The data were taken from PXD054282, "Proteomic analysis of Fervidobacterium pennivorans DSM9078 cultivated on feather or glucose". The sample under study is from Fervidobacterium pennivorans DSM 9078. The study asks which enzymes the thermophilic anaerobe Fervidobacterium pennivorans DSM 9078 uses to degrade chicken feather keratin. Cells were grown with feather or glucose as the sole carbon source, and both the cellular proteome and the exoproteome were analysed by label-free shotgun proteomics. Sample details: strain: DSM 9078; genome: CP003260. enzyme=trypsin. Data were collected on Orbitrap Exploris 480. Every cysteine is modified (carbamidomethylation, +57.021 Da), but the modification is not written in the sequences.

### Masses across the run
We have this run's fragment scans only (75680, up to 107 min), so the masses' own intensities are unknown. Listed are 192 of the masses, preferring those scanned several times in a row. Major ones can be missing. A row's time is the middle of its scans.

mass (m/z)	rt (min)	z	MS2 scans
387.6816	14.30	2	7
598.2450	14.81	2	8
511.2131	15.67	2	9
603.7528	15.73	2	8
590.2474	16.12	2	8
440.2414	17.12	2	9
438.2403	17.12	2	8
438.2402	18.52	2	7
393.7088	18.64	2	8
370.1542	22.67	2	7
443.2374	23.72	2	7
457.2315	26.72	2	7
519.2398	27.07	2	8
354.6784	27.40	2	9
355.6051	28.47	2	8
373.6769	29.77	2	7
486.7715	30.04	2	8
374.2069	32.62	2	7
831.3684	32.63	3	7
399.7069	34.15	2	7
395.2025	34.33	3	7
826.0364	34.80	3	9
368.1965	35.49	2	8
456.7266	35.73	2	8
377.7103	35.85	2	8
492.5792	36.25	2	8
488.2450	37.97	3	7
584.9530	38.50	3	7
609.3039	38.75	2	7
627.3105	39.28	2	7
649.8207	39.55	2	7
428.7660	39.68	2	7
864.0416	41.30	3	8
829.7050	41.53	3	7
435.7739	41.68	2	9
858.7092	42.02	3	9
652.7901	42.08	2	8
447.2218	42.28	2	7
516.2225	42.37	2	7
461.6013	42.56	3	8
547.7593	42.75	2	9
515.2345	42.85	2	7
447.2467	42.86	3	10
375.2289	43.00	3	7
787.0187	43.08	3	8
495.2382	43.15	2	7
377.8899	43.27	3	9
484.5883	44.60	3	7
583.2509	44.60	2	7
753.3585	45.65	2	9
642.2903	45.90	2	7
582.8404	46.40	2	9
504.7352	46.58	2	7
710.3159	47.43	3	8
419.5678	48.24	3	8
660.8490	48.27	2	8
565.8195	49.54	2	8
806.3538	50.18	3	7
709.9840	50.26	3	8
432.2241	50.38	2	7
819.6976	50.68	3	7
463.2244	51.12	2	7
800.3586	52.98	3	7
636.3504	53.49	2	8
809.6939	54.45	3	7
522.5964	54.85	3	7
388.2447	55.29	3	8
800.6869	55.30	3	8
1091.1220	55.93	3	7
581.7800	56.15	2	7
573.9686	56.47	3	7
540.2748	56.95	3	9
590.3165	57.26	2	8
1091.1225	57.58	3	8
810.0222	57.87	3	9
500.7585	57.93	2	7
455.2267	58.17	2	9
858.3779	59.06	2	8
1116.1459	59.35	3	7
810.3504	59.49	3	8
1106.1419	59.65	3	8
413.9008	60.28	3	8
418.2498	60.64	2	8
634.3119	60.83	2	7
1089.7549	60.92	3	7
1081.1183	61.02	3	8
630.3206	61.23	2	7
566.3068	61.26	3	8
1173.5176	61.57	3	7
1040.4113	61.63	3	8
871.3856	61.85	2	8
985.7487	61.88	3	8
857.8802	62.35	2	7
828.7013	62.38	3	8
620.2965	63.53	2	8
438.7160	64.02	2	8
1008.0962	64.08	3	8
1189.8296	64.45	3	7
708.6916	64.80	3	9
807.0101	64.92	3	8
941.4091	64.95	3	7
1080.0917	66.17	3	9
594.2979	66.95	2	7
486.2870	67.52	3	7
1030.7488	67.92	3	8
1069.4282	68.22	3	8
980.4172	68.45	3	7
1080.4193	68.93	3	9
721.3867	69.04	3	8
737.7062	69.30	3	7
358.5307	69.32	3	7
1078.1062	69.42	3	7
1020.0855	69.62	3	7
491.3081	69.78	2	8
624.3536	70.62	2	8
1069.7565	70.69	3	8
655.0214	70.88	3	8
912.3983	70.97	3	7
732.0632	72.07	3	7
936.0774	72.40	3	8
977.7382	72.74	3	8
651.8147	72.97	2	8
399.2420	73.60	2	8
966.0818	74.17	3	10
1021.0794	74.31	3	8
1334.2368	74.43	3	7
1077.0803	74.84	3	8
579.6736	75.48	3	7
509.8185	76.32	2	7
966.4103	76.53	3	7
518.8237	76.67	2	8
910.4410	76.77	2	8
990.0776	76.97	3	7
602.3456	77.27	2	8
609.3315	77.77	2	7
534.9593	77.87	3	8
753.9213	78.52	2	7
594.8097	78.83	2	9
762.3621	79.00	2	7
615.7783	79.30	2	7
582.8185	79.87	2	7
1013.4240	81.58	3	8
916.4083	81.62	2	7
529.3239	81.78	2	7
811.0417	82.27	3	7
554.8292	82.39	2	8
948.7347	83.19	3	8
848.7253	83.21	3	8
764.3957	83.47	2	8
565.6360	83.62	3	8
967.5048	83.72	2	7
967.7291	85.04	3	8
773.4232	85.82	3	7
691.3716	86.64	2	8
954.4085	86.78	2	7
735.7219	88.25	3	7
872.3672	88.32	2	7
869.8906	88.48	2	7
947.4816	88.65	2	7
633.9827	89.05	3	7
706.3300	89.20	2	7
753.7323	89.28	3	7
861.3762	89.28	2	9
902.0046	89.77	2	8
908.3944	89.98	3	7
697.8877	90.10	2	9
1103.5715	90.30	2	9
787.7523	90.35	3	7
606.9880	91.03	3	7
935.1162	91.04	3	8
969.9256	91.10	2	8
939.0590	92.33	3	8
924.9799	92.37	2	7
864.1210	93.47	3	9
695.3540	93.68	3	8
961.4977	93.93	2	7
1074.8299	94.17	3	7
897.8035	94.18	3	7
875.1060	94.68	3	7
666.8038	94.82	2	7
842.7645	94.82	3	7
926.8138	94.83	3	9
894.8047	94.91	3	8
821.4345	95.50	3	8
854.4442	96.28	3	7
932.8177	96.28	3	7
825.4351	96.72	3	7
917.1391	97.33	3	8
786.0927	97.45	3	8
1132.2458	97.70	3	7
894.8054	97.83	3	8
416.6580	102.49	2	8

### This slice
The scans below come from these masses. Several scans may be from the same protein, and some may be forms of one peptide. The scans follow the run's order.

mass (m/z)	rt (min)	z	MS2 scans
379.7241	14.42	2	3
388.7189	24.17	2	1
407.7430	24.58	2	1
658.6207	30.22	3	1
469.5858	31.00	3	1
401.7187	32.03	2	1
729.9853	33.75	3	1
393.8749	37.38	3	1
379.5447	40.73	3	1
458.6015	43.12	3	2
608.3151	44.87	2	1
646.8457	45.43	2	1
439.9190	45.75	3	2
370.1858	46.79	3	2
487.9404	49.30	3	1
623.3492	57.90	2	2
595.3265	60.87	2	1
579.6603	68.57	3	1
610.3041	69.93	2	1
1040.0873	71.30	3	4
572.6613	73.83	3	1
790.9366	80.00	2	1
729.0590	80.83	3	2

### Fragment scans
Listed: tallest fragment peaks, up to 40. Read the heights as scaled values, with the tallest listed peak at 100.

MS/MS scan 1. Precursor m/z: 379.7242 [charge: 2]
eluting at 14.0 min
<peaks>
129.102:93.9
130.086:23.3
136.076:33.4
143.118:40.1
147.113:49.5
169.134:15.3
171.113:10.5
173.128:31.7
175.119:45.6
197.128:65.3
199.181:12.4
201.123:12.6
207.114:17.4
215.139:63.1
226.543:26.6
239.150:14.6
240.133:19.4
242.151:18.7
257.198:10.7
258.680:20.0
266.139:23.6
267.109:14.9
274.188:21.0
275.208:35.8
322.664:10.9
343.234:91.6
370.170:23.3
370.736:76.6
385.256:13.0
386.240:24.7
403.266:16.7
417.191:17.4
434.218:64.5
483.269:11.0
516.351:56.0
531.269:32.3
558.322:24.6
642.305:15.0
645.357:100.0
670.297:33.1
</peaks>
Best hit: ISSQPVK - 0.90
Protein: 2-oxoacid:acceptor oxidoreductase, alpha subunit (Ferpe_0301, H9UA99)
Ions assigned:
| m/z | ion |
|---|---|
| 129.102 | y(1)-H2O |
| 130.086 | y(1)-NH3 |
| 147.113 | y(1) |
| 173.128 | a(2) |
| 201.123 | b(2) |
| 343.234 | y(3) |
| 558.322 | y(5) |
| 645.357 | y(6) |

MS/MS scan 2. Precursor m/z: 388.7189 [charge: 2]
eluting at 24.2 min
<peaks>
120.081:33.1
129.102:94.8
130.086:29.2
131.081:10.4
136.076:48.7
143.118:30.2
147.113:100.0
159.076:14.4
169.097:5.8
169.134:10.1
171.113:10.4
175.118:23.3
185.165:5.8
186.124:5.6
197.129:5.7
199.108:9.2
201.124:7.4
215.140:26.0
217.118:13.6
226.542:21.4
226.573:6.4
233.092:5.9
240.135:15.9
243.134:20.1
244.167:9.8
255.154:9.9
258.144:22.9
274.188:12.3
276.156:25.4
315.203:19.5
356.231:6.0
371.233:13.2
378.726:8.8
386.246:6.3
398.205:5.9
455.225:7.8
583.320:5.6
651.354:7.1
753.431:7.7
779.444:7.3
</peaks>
Best hit: YNLAPAK - 0.50
Protein: DUF4895 domain-containing protein (Ferpe_1856, H9UEG3), if the peptide is right
Ions assigned:
| m/z | ion |
|---|---|
| 129.102 | y(1)-H2O |
| 130.086 | y(1)-NH3 |
| 136.076 | Y immonium |
| 147.113 | y(1) |
| 201.124 | y(2)-NH3 |
| 240.135 | int. APA |
| 315.203 | y(3) |
| 386.246 | y(4) |

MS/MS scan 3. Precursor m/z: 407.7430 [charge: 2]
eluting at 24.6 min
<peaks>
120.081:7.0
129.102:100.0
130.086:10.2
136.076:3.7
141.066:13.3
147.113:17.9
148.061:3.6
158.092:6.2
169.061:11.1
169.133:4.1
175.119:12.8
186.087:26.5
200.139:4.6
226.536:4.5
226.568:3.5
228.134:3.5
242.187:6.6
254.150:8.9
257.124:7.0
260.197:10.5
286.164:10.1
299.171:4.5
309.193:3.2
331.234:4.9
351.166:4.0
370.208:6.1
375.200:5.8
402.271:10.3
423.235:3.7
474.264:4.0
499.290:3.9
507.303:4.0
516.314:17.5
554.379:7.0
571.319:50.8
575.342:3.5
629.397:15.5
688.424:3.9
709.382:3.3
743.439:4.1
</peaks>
Best hit: ANINAALK - 0.99
Protein: 2-oxoacid:acceptor oxidoreductase, alpha subunit (Ferpe_0301, H9UA99)
Ions assigned:
| m/z | ion |
|---|---|
| 129.102 | y(1)-H2O |
| 130.086 | y(1)-NH3 |
| 147.113 | y(1) |
| 158.092 | a(2) |
| 169.061 | b(2)-NH3 |
| 186.087 | b(2) |
| 242.187 | y(2)-H2O |
| 257.124 | int. NAA |
| 260.197 | y(2) |
| 299.171 | b(3) |
| 331.234 | y(3) |
| 370.208 | int. INAA |
| 402.271 | y(4) |
| 499.290 | y(5)-NH3 |
| 516.314 | y(5) |
| 629.397 | y(6) |
| 743.439 | y(7) |

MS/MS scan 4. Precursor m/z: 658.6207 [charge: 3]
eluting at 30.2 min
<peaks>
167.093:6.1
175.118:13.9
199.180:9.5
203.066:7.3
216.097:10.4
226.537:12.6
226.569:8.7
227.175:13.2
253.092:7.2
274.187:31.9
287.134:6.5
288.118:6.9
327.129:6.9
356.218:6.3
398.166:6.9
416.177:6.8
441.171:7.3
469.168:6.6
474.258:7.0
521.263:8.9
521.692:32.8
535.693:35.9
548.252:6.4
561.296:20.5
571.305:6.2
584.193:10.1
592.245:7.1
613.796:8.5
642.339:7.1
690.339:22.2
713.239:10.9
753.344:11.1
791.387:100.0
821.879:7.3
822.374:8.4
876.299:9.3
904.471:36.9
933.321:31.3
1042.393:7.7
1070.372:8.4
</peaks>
Best hit: SDEHDEYGHITESAEVR - 0.99
Protein: 2-oxoacid:acceptor oxidoreductase, alpha subunit (Ferpe_0301, H9UA99)
Ions assigned:
| m/z | ion |
|---|---|
| 175.118 | y(1) |
| 203.066 | b(2) |
| 253.092 | int. HD |
| 274.187 | y(2) |
| 288.118 | int. ESA |
| 441.171 | a(4) |
| 469.168 | b(4) |
| 521.263 | y(9)++ |
| 535.693 | b(9)++ |
| 548.252 | y(14)+++ |
| 561.296 | y(5) |
| 584.193 | b(5) |
| 690.339 | y(6) |
| 713.239 | b(6) |
| 753.344 | y(13)++ |
| 791.387 | y(7) |
| 821.879 | y(14)++ |
| 822.374 | y(14)++ iso1 |
| 876.299 | b(7) |
| 904.471 | y(8) |
| 933.321 | b(8) |
| 1070.372 | b(9) |

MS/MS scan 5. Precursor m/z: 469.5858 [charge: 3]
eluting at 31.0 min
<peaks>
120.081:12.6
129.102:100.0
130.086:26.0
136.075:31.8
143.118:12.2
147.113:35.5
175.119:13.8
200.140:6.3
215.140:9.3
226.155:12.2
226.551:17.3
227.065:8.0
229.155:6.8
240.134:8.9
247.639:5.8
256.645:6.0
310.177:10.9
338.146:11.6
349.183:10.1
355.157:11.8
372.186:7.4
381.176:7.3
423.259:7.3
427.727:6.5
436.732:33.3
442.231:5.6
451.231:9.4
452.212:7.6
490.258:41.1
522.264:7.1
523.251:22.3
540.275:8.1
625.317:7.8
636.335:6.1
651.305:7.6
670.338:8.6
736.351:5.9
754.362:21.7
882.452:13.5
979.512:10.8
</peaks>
Best hit: VAKDSGFHVFATK - 0.60
Protein: 2-oxoacid:acceptor oxidoreductase, alpha subunit (Ferpe_0301, H9UA99), if the peptide is right
Ions assigned:
| m/z | ion |
|---|---|
| 120.081 | F immonium |
| 129.102 | y(1)-H2O |
| 130.086 | y(1)-NH3 |
| 143.118 | a(2) |
| 147.113 | y(1) |
| 540.275 | b(6)-H2O |

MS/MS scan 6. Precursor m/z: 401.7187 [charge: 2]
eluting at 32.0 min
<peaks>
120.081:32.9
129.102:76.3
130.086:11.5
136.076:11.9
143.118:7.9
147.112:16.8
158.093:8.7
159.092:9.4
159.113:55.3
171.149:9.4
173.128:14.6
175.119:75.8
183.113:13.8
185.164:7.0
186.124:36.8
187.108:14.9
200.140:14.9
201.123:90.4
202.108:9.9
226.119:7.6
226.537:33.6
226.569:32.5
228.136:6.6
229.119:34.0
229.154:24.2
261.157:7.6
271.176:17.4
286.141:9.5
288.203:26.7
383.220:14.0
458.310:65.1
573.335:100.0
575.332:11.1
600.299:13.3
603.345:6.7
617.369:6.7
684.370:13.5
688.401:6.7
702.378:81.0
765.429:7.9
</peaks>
Best hit: no confident match

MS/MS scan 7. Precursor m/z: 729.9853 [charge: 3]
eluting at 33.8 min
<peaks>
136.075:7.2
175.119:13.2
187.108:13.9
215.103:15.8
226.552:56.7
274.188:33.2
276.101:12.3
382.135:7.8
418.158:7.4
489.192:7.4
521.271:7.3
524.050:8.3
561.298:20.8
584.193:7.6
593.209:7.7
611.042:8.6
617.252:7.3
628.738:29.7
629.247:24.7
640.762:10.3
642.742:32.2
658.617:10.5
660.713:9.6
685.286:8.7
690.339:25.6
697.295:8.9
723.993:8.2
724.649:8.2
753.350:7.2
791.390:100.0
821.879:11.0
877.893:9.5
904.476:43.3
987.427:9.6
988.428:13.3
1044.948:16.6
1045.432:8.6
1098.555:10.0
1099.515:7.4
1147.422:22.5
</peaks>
Relative to scan 4, this peptide measures about 214.09 Da heavier. Recurring here: scan 4's y(2), y(5), y(6), y(7), y(8), y(9)++, y(13)++ and y(14)++. Shifted by that mass, divided by the ion's charge: scan 4's b(8) to 1147.422 (b(10) here), b(9)++ to 642.742 (b(11)++ here).
Best hit: VDSDEHDEYGHITESAEVR - 0.99
Protein: 2-oxoacid:acceptor oxidoreductase, alpha subunit (Ferpe_0301, H9UA99)
Ions assigned:
| m/z | ion |
|---|---|
| 136.075 | Y immonium |
| 175.119 | y(1) |
| 187.108 | a(2) |
| 215.103 | b(2) |
| 274.188 | y(2) |
| 382.135 | int. DEH |
| 521.271 | y(9)++ |
| 561.298 | y(5) |
| 642.742 | b(11)++ |
| 658.617 | y(17)+++ |
| 690.339 | y(6) |
| 753.350 | y(13)++ |
| 791.390 | y(7) |
| 821.879 | y(14)++ |
| 877.893 | y(15)-NH3++ |
| 904.476 | y(8) |
| 987.427 | y(17)++ |
| 1044.948 | y(18)++ |
| 1098.555 | y(10) |
| 1147.422 | b(10) |

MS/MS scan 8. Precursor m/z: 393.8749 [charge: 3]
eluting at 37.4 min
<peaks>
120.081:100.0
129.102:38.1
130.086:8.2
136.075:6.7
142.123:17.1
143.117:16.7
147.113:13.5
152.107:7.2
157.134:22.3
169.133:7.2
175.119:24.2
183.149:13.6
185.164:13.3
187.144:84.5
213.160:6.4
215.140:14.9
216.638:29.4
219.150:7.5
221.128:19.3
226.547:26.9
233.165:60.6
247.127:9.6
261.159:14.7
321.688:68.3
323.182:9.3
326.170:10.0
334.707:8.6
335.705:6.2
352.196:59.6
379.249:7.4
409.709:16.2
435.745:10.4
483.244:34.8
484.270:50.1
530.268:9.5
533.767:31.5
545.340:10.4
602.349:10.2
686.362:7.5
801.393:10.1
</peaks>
Best hit: LTFDGVDTRR - 0.99
Protein: 2-oxoacid:acceptor oxidoreductase, alpha subunit (Ferpe_0301, H9UA99)
Ions assigned:
| m/z | ion |
|---|---|
| 120.081 | F immonium |
| 175.119 | y(1) |
| 187.144 | a(2) |
| 215.140 | b(2) |
| 216.638 | y(3)++ |
| 352.196 | y(6)++ |
| 409.709 | y(7)++ |
| 483.244 | y(8)++ |
| 530.268 | y(4)-NH3 |
| 533.767 | y(9)++ |
| 686.362 | y(6)-NH3 |
| 801.393 | y(7)-NH3 |

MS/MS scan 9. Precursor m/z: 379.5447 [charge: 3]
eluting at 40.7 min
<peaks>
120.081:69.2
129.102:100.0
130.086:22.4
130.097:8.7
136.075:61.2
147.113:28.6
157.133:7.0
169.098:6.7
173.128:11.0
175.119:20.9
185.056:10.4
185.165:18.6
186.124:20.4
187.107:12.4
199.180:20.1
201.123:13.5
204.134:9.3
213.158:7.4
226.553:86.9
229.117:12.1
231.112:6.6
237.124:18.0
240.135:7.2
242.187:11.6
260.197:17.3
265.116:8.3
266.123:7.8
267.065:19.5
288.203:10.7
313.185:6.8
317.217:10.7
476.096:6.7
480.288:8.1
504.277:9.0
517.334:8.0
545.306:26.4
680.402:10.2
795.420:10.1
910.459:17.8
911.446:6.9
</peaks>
Best hit: LLDDYEKIK - 0.99
Protein: DUF4895 domain-containing protein (Ferpe_1856, H9UEG3)
Ions assigned:
| m/z | ion |
|---|---|
| 129.102 | y(1)-H2O |
| 130.086 | y(1)-NH3 |
| 136.075 | Y immonium |
| 147.113 | y(1) |
| 199.180 | a(2) |
| 242.187 | y(2)-H2O |
| 260.197 | y(2) |
| 517.334 | y(4) |
| 680.402 | y(5) |
| 795.420 | y(6) |
| 910.459 | y(7) |

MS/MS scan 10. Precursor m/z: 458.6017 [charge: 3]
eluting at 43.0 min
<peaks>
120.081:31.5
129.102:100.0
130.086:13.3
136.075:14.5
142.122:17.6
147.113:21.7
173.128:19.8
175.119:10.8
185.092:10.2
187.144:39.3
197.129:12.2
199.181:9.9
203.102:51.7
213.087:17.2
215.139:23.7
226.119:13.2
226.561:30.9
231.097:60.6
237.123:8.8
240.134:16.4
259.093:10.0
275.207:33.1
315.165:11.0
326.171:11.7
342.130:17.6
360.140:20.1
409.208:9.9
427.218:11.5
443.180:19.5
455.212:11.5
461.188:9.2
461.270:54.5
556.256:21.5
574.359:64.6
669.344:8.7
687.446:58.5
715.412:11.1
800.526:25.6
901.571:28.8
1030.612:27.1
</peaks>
Best hit: ITEETIILGEKK - 0.99
Protein: 2-oxoacid:acceptor oxidoreductase, alpha subunit (Ferpe_0301, H9UA99)
Ions assigned:
| m/z | ion |
|---|---|
| 129.102 | y(1)-H2O |
| 130.086 | y(1)-NH3 |
| 147.113 | y(1) |
| 187.144 | a(2) |
| 197.129 | b(2)-H2O |
| 203.102 | int. TE-CO |
| 213.087 | int. TE-H2O |
| 215.139 | b(2) |
| 231.097 | int. TE |
| 259.093 | int. EE |
| 275.207 | y(2) |
| 315.165 | int. GEK |
| 326.171 | b(3)-H2O |
| 342.130 | int. TEE-H2O |
| 360.140 | int. TEE |
| 455.212 | b(4)-H2O |
| 461.188 | int. TEET |
| 461.270 | y(4) |
| 556.256 | b(5)-H2O |
| 574.359 | y(5) |
| 669.344 | b(6)-H2O |
| 687.446 | y(6) |
| 800.526 | y(7) |
| 901.571 | y(8) |
| 1030.612 | y(9) |

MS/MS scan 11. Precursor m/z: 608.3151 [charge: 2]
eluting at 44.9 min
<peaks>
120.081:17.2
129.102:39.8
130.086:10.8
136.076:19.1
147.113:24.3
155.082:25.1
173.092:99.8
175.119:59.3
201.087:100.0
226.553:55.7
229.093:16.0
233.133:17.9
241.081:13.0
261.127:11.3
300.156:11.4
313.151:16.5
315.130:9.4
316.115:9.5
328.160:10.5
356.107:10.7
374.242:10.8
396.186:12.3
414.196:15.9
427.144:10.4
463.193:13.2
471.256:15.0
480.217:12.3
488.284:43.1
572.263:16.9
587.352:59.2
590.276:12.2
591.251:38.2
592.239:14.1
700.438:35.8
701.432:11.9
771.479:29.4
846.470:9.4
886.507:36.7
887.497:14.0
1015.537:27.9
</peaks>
Best hit: AEEDALVNNIK - 0.99
Protein: 2-oxoacid:acceptor oxidoreductase, alpha subunit (Ferpe_0301, H9UA99)
Ions assigned:
| m/z | ion |
|---|---|
| 129.102 | y(1)-H2O |
| 130.086 | y(1)-NH3 |
| 147.113 | y(1) |
| 173.092 | a(2) |
| 201.087 | b(2) |
| 229.093 | int. NN |
| 300.156 | int. DAL |
| 316.115 | int. EDA |
| 328.160 | int. VNN |
| 374.242 | y(3) |
| 427.144 | b(4)-H2O |
| 471.256 | y(4)-NH3 |
| 488.284 | y(4) |
| 587.352 | y(5) |
| 700.438 | y(6) |
| 771.479 | y(7) |
| 886.507 | y(8) |
| 1015.537 | y(9) |

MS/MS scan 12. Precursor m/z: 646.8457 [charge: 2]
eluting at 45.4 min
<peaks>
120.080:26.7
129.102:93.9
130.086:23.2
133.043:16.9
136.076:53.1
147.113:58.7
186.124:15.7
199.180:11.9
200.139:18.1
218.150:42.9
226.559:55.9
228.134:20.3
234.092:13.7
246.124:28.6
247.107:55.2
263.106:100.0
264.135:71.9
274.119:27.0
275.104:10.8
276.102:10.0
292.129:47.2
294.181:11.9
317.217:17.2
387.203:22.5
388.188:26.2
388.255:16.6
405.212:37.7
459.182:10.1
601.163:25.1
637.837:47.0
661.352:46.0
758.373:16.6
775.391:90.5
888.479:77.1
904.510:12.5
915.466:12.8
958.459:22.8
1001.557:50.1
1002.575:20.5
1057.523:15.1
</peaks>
Best hit: QYLLNGSEAVAK - 0.99
Protein: 2-oxoacid:acceptor oxidoreductase, alpha subunit (Ferpe_0301, H9UA99)
Ions assigned:
| m/z | ion |
|---|---|
| 129.102 | y(1)-H2O |
| 130.086 | y(1)-NH3 |
| 136.076 | Y immonium |
| 147.113 | y(1) |
| 200.139 | y(2)-H2O |
| 218.150 | y(2) |
| 228.134 | int. LN |
| 264.135 | a(2) |
| 274.119 | b(2)-H2O |
| 275.104 | b(2)-NH3 |
| 292.129 | b(2) |
| 317.217 | y(3) |
| 387.203 | b(3)-H2O |
| 388.188 | b(3)-NH3 |
| 388.255 | y(4) |
| 405.212 | b(3) |
| 637.837 | prec-H2O++ |
| 661.352 | y(7) |
| 775.391 | y(8) |
| 888.479 | y(9) |
| 958.459 | b(9)-H2O |
| 1001.557 | y(10) |
| 1057.523 | b(10)-H2O |

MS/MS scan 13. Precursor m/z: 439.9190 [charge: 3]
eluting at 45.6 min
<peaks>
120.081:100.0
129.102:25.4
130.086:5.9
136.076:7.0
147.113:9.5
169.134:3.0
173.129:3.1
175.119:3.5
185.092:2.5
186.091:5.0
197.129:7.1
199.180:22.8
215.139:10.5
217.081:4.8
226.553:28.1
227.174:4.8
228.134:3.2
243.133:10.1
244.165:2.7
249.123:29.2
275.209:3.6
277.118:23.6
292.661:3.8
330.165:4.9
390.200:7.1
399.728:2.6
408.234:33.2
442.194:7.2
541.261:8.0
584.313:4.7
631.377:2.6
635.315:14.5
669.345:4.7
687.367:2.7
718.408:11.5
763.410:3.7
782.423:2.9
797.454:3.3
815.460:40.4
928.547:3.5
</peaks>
Best hit: FEIIPSEQVKK - 0.99
Protein: 2-oxoacid:acceptor oxidoreductase, alpha subunit (Ferpe_0301, H9UA99)
Ions assigned:
| m/z | ion |
|---|---|
| 120.081 | F immonium |
| 129.102 | y(1)-H2O |
| 130.086 | y(1)-NH3 |
| 147.113 | y(1) |
| 185.092 | int. PS |
| 199.180 | int. II-CO |
| 215.139 | int. EI-CO |
| 217.081 | int. SE |
| 227.174 | int. II |
| 228.134 | int. QV |
| 243.133 | int. EI |
| 249.123 | a(2) |
| 275.209 | y(2) |
| 277.118 | b(2) |
| 390.200 | b(3) |
| 408.234 | y(7)++ |
| 442.194 | int. PSEQ |
| 541.261 | int. PSEQV |
| 631.377 | y(5) |
| 687.367 | b(6) |
| 718.408 | y(6) |
| 797.454 | y(7)-H2O |
| 815.460 | y(7) |
| 928.547 | y(8) |

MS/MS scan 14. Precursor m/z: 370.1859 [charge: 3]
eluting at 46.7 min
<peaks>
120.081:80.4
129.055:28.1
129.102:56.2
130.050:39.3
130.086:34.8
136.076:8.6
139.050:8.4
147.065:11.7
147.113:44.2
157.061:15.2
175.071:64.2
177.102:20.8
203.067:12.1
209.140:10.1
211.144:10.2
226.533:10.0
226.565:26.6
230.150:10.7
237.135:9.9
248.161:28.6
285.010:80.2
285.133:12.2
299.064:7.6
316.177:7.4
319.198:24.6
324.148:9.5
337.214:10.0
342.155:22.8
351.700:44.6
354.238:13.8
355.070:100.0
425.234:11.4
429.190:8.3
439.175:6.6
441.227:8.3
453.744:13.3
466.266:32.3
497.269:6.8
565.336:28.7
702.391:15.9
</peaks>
Best hit: DSGFHVFATK - 0.99
Protein: 2-oxoacid:acceptor oxidoreductase, alpha subunit (Ferpe_0301, H9UA99)
Ions assigned:
| m/z | ion |
|---|---|
| 120.081 | F immonium |
| 129.102 | y(1)-H2O |
| 130.086 | y(1)-NH3 |
| 147.113 | y(1) |
| 175.071 | a(2) |
| 203.067 | b(2) |
| 209.140 | int. HV-CO |
| 230.150 | y(2)-H2O |
| 237.135 | int. HV |
| 248.161 | y(2) |
| 285.133 | int. FH |
| 319.198 | y(3) |
| 342.155 | int. GFH |
| 351.700 | y(6)++ |
| 425.234 | y(7)++ |
| 429.190 | int. SGFH |
| 441.227 | int. GFHV |
| 453.744 | y(8)++ |
| 466.266 | y(4) |
| 497.269 | y(9)++ |
| 565.336 | y(5) |
| 702.391 | y(6) |

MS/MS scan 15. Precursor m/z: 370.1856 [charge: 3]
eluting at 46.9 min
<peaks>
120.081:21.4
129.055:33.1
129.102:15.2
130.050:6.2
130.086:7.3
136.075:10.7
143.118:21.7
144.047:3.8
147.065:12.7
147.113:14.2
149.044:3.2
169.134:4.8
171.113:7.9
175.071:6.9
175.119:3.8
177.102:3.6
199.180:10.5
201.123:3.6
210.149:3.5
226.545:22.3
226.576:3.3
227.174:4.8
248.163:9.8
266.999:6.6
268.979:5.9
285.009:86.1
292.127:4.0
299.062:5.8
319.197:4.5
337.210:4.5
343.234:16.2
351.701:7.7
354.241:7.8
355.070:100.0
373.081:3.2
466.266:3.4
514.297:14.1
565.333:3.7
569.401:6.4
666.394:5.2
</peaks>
The same precursor as scan 14 and at about the same time. Recurring here: that scan's y(1), y(2), y(3), y(4), y(5) and y(6)++.
Best hit: DSGFHVFATK - 0.99
Protein: 2-oxoacid:acceptor oxidoreductase, alpha subunit (Ferpe_0301, H9UA99)
Ions assigned:
| m/z | ion |
|---|---|
| 120.081 | F immonium |
| 129.102 | y(1)-H2O |
| 130.086 | y(1)-NH3 |
| 147.113 | y(1) |
| 175.071 | a(2) |
| 248.163 | y(2) |
| 319.197 | y(3) |
| 351.701 | y(6)++ |
| 466.266 | y(4) |
| 565.333 | y(5) |

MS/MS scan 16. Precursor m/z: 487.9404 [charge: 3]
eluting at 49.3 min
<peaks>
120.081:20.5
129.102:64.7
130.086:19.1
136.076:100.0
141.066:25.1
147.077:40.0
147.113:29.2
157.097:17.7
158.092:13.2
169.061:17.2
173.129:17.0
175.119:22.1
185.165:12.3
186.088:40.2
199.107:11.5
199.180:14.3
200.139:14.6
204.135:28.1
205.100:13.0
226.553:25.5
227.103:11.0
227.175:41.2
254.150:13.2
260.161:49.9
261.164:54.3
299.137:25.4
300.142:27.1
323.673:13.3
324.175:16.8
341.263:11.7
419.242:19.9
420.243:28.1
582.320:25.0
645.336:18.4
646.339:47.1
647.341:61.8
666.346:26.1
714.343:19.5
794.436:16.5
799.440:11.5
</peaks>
Best hit: ANINAALKGYEIGK - 0.90
Protein: 2-oxoacid:acceptor oxidoreductase, alpha subunit (Ferpe_0301, H9UA99)
Ions assigned:
| m/z | ion |
|---|---|
| 129.102 | y(1)-H2O |
| 130.086 | y(1)-NH3 |
| 136.076 | Y immonium |
| 147.113 | y(1) |
| 158.092 | a(2) |
| 169.061 | b(2)-NH3 |
| 186.088 | b(2) |
| 204.135 | y(2) |
| 582.320 | y(11)++ |
| 666.346 | y(6) |
| 794.436 | y(7) |

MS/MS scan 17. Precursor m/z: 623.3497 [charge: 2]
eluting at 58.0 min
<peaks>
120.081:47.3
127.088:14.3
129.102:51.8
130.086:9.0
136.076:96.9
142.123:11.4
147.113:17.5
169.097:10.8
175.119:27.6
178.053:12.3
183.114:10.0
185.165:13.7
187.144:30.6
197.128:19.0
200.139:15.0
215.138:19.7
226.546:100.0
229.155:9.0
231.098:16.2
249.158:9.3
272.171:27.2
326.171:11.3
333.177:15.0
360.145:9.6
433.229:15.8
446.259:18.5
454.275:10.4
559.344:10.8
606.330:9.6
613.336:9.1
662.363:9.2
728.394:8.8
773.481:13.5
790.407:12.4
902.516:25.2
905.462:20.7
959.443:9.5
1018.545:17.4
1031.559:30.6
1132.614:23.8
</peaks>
Relative to scan 10, the neutral mass is about 128.10 Da lighter. Shared peaks include that scan's b(2) and y(1). Shifted by that mass: scan 10's y(4) to 333.177 (y(3) here), y(5) to 446.259 (y(4) here), y(6) to 559.344 (y(5) here), y(8) to 773.481 (y(7) here), y(9) to 902.516 (y(8) here).
Best hit: ITEETIILGEK - 0.99
Protein: 2-oxoacid:acceptor oxidoreductase, alpha subunit (Ferpe_0301, H9UA99)
Ions assigned:
| m/z | ion |
|---|---|
| 129.102 | y(1)-H2O |
| 130.086 | y(1)-NH3 |
| 147.113 | y(1) |
| 187.144 | a(2) |
| 197.128 | b(2)-H2O |
| 215.138 | b(2) |
| 326.171 | b(3)-H2O |
| 333.177 | y(3) |
| 446.259 | y(4) |
| 559.344 | y(5) |
| 773.481 | y(7) |
| 902.516 | y(8) |
| 1031.559 | y(9) |
| 1132.614 | y(10) |

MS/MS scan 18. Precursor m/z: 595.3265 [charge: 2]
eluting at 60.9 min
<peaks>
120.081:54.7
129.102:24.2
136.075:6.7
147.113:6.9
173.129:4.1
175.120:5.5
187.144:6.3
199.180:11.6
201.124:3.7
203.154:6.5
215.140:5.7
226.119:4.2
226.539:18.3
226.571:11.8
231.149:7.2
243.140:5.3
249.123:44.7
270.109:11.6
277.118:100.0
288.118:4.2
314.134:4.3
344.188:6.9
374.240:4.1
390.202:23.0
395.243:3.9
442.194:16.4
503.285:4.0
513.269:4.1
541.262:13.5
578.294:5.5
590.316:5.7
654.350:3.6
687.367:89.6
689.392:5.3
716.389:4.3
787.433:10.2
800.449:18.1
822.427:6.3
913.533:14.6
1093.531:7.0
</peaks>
Compared with scan 13, the neutral mass is about 128.10 Da lighter. Shared peaks include scan 13's b(2), b(3), b(6) and y(1). Shifted by that mass, divided by the ion's charge: that scan's y(6) to 590.316 (y(5) here), y(7)++ to 344.188 (y(6)++ here), y(8) to 800.449 (y(7) here).
Best hit: FEIIPSEQVK - 0.99
Protein: 2-oxoacid:acceptor oxidoreductase, alpha subunit (Ferpe_0301, H9UA99)
Ions assigned:
| m/z | ion |
|---|---|
| 120.081 | F immonium |
| 129.102 | y(1)-H2O |
| 147.113 | y(1) |
| 249.123 | a(2) |
| 277.118 | b(2) |
| 314.134 | int. PSE |
| 344.188 | y(6)++ |
| 374.240 | y(3) |
| 390.202 | b(3) |
| 442.194 | int. PSEQ |
| 503.285 | b(4) |
| 541.262 | int. PSEQV |
| 590.316 | y(5) |
| 687.367 | b(6) |
| 800.449 | y(7) |
| 913.533 | y(8) |

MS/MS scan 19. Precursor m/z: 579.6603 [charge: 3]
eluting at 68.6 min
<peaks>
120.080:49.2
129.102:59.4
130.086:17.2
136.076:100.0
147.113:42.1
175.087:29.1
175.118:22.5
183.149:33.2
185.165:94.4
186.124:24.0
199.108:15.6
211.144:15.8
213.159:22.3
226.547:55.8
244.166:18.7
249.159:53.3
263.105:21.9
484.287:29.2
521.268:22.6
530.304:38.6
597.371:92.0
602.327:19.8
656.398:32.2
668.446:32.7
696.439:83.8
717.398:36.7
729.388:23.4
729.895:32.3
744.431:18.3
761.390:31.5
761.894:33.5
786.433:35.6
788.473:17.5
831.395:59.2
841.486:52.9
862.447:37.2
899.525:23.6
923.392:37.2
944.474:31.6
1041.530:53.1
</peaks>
Best hit: RIDVLVPLNDNAIER - 0.99
Protein: 2-oxoacid:acceptor oxidoreductase, alpha subunit (Ferpe_0301, H9UA99)
Ions assigned:
| m/z | ion |
|---|---|
| 175.118 | y(1) |
| 484.287 | b(4) |
| 521.268 | y(9)++ |
| 597.371 | b(5) |
| 602.327 | y(5) |
| 668.446 | a(6) |
| 696.439 | b(6) |
| 831.395 | y(7) |
| 944.474 | y(8) |
| 1041.530 | y(9) |

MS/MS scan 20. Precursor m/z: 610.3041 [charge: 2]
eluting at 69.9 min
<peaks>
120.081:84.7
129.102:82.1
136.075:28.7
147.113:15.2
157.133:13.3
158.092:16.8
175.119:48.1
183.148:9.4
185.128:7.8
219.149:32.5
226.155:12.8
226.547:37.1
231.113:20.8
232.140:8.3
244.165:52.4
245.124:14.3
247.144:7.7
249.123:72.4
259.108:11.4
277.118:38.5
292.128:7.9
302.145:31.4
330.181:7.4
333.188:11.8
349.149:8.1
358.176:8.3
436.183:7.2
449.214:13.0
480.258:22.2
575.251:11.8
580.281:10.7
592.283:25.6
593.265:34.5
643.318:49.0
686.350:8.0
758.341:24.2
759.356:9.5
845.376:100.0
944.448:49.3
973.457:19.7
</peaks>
Best hit: VFGTESFSFAK - 0.90
Protein: DUF4895 domain-containing protein (Ferpe_1856, H9UEG3)
Ions assigned:
| m/z | ion |
|---|---|
| 120.081 | F immonium |
| 129.102 | y(1)-H2O |
| 147.113 | y(1) |
| 219.149 | a(2) |
| 247.144 | b(2) |
| 686.350 | y(6) |
| 973.457 | y(9) |

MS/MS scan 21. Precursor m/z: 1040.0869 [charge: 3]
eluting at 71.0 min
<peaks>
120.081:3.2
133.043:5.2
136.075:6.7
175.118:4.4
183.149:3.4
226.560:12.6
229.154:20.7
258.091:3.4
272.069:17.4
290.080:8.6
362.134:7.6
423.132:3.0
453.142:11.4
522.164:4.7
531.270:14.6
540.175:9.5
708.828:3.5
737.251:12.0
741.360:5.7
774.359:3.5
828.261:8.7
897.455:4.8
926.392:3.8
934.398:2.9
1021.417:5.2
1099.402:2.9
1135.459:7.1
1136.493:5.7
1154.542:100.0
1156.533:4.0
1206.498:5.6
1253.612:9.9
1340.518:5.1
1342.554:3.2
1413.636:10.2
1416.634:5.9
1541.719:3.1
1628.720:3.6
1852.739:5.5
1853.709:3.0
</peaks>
Best hit: unidentified

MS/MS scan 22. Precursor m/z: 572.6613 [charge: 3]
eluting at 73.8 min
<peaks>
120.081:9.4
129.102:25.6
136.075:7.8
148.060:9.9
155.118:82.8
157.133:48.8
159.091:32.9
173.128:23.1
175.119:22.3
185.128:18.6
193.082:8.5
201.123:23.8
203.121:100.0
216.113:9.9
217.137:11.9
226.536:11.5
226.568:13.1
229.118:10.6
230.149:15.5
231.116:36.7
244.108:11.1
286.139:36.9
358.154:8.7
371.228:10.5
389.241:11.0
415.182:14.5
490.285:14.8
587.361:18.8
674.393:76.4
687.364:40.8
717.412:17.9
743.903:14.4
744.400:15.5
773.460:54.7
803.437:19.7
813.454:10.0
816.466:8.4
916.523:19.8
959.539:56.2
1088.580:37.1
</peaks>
Best hit: SLGLRFEIIPSEQVK - 0.90
Protein: 2-oxoacid:acceptor oxidoreductase, alpha subunit (Ferpe_0301, H9UA99)
Ions assigned:
| m/z | ion |
|---|---|
| 120.081 | F immonium |
| 129.102 | y(1)-H2O |
| 173.128 | a(2) |
| 201.123 | b(2) |
| 230.149 | a(3) |
| 371.228 | b(4) |
| 674.393 | b(6) |
| 687.364 | y(6) |
| 803.437 | b(7) |
| 916.523 | b(8) |
Likely interfering peptide: VMLGDIEWVSGQVKR, charge 3, m/z 572.97; its peaks: y(1) 175.119, b(2) 231.116, y(5) 587.361, y(7) 773.460, y(8) 959.539, y(9) 1088.580

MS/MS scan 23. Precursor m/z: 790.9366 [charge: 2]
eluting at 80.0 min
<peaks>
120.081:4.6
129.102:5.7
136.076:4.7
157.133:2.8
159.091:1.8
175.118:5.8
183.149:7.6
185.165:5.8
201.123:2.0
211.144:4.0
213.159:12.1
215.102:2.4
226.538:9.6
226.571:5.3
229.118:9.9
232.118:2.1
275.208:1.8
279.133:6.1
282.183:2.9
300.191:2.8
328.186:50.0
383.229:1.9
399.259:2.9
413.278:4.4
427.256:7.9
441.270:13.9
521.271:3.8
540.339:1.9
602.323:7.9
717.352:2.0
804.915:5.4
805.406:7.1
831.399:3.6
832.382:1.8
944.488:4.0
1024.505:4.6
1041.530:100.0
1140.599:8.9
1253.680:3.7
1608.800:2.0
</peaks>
Relative to scan 19, this peptide measures about 156.10 Da lighter. Shared peaks include that scan's y(1), y(5), y(7), y(8), y(9) and y(9)++. Moved by the same mass: that scan's b(4) to 328.186 (b(3) here), b(5) to 441.270 (b(4) here), b(6) to 540.339 (b(5) here).
Best hit: IDVLVPLNDNAIER - 0.99
Protein: 2-oxoacid:acceptor oxidoreductase, alpha subunit (Ferpe_0301, H9UA99)
Ions assigned:
| m/z | ion |
|---|---|
| 175.118 | y(1) |
| 183.149 | int. PL-CO |
| 185.165 | int. VL-CO |
| 201.123 | a(2) |
| 211.144 | int. PL |
| 213.159 | int. VL |
| 215.102 | int. DV |
| 229.118 | b(2) |
| 300.191 | a(3) |
| 328.186 | b(3) |
| 413.278 | a(4) |
| 427.256 | int. DVLV |
| 441.270 | b(4) |
| 521.271 | y(9)++ |
| 540.339 | b(5) |
| 602.323 | y(5) |
| 717.352 | y(6) |
| 831.399 | y(7) |
| 944.488 | y(8) |
| 1024.505 | y(9)-NH3 |
| 1041.530 | y(9) |
| 1140.599 | y(10) |
| 1253.680 | y(11) |

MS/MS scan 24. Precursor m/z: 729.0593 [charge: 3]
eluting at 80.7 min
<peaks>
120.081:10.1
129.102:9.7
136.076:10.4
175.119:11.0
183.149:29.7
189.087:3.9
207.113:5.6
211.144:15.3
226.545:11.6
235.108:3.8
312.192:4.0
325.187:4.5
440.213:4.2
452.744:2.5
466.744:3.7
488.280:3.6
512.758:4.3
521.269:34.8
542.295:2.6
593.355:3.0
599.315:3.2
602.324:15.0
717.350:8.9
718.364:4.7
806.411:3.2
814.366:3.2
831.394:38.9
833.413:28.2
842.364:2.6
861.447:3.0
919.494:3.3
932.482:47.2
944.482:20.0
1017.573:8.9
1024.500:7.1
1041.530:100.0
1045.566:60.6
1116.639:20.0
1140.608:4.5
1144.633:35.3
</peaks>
Compared with scan 19, this peptide measures about 448.20 Da heavier. Recurring here: scan 19's y(1), y(5), y(7), y(8), y(9) and y(9)++. Shifted by that mass: that scan's b(4) to 932.482 (b(8) here), b(5) to 1045.566 (b(9) here), b(6) to 1144.633 (b(10) here).
Best hit: AYVDRIDVLVPLNDNAIER - 0.99
Protein: 2-oxoacid:acceptor oxidoreductase, alpha subunit (Ferpe_0301, H9UA99)
Ions assigned:
| m/z | ion |
|---|---|
| 136.076 | Y immonium |
| 175.119 | y(1) |
| 183.149 | int. PL-CO |
| 207.113 | a(2) |
| 211.144 | int. PL |
| 235.108 | b(2) |
| 325.187 | int. PLN |
| 440.213 | int. PLND |
| 466.744 | b(8)++ |
| 488.280 | y(4) |
| 512.758 | y(9)-NH3++ |
| 521.269 | y(9)++ |
| 602.324 | y(5) |
| 717.350 | y(6) |
| 814.366 | y(7)-NH3 |
| 831.394 | y(7) |
| 833.413 | b(7) |
| 932.482 | b(8) |
| 944.482 | y(8) |
| 1017.573 | a(9) |
| 1024.500 | y(9)-NH3 |
| 1041.530 | y(9) |
| 1045.566 | b(9) |
| 1116.639 | a(10) |
| 1140.608 | y(10) |
| 1144.633 | b(10) |

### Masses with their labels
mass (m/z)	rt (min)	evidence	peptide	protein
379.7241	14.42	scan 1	ISSQPVK	2-oxoacid:acceptor oxidoreductase, alpha subunit (H9UA99)
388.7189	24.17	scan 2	YNLAPAK (uncertain)	DUF4895 domain-containing protein (H9UEG3), if the peptide is right
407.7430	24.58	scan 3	ANINAALK	2-oxoacid:acceptor oxidoreductase, alpha subunit (H9UA99)
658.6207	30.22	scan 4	SDEHDEYGHITESAEVR	2-oxoacid:acceptor oxidoreductase, alpha subunit (H9UA99)
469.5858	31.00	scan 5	VAKDSGFHVFATK (uncertain)	2-oxoacid:acceptor oxidoreductase, alpha subunit (H9UA99), if the peptide is right
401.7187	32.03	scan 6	no label	-
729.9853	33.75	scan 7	VDSDEHDEYGHITESAEVR	2-oxoacid:acceptor oxidoreductase, alpha subunit (H9UA99)
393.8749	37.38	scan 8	LTFDGVDTRR	2-oxoacid:acceptor oxidoreductase, alpha subunit (H9UA99)
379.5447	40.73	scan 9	LLDDYEKIK	DUF4895 domain-containing protein (H9UEG3)
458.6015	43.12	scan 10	ITEETIILGEKK	2-oxoacid:acceptor oxidoreductase, alpha subunit (H9UA99)
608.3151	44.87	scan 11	AEEDALVNNIK	2-oxoacid:acceptor oxidoreductase, alpha subunit (H9UA99)
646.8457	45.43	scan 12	QYLLNGSEAVAK	2-oxoacid:acceptor oxidoreductase, alpha subunit (H9UA99)
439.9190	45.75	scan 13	FEIIPSEQVKK	2-oxoacid:acceptor oxidoreductase, alpha subunit (H9UA99)
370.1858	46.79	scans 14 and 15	DSGFHVFATK	2-oxoacid:acceptor oxidoreductase, alpha subunit (H9UA99)
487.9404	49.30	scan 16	ANINAALKGYEIGK	2-oxoacid:acceptor oxidoreductase, alpha subunit (H9UA99)
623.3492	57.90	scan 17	ITEETIILGEK	2-oxoacid:acceptor oxidoreductase, alpha subunit (H9UA99)
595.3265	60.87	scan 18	FEIIPSEQVK	2-oxoacid:acceptor oxidoreductase, alpha subunit (H9UA99)
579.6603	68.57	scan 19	RIDVLVPLNDNAIER	2-oxoacid:acceptor oxidoreductase, alpha subunit (H9UA99)
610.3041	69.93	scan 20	VFGTESFSFAK	DUF4895 domain-containing protein (H9UEG3)
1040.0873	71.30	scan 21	no label	-
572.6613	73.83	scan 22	SLGLRFEIIPSEQVK	2-oxoacid:acceptor oxidoreductase, alpha subunit (H9UA99)
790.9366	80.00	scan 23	IDVLVPLNDNAIER	2-oxoacid:acceptor oxidoreductase, alpha subunit (H9UA99)
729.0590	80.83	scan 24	AYVDRIDVLVPLNDNAIER	2-oxoacid:acceptor oxidoreductase, alpha subunit (H9UA99)

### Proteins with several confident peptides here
- Scans 1, 3, 4, 7, 8, 10, 11, 12, 13, 14, 15, 16, 17, 18, 19, 22, 23 and 24: 17 peptides of 2-oxoacid:acceptor oxidoreductase, alpha subunit (Ferpe_0301, H9UA99). These scans cover residues 32-41, 58-83, 88-99, 139-149, 162-203, 412-430 and 527-536 of its 560 residues. Scan 5 may belong here too.
- Scans 9 and 20: 2 peptides of DUF4895 domain-containing protein (Ferpe_1856, H9UEG3). These scans cover residues 146-156 and 251-259 of its 266 residues. Scan 2 may belong here too.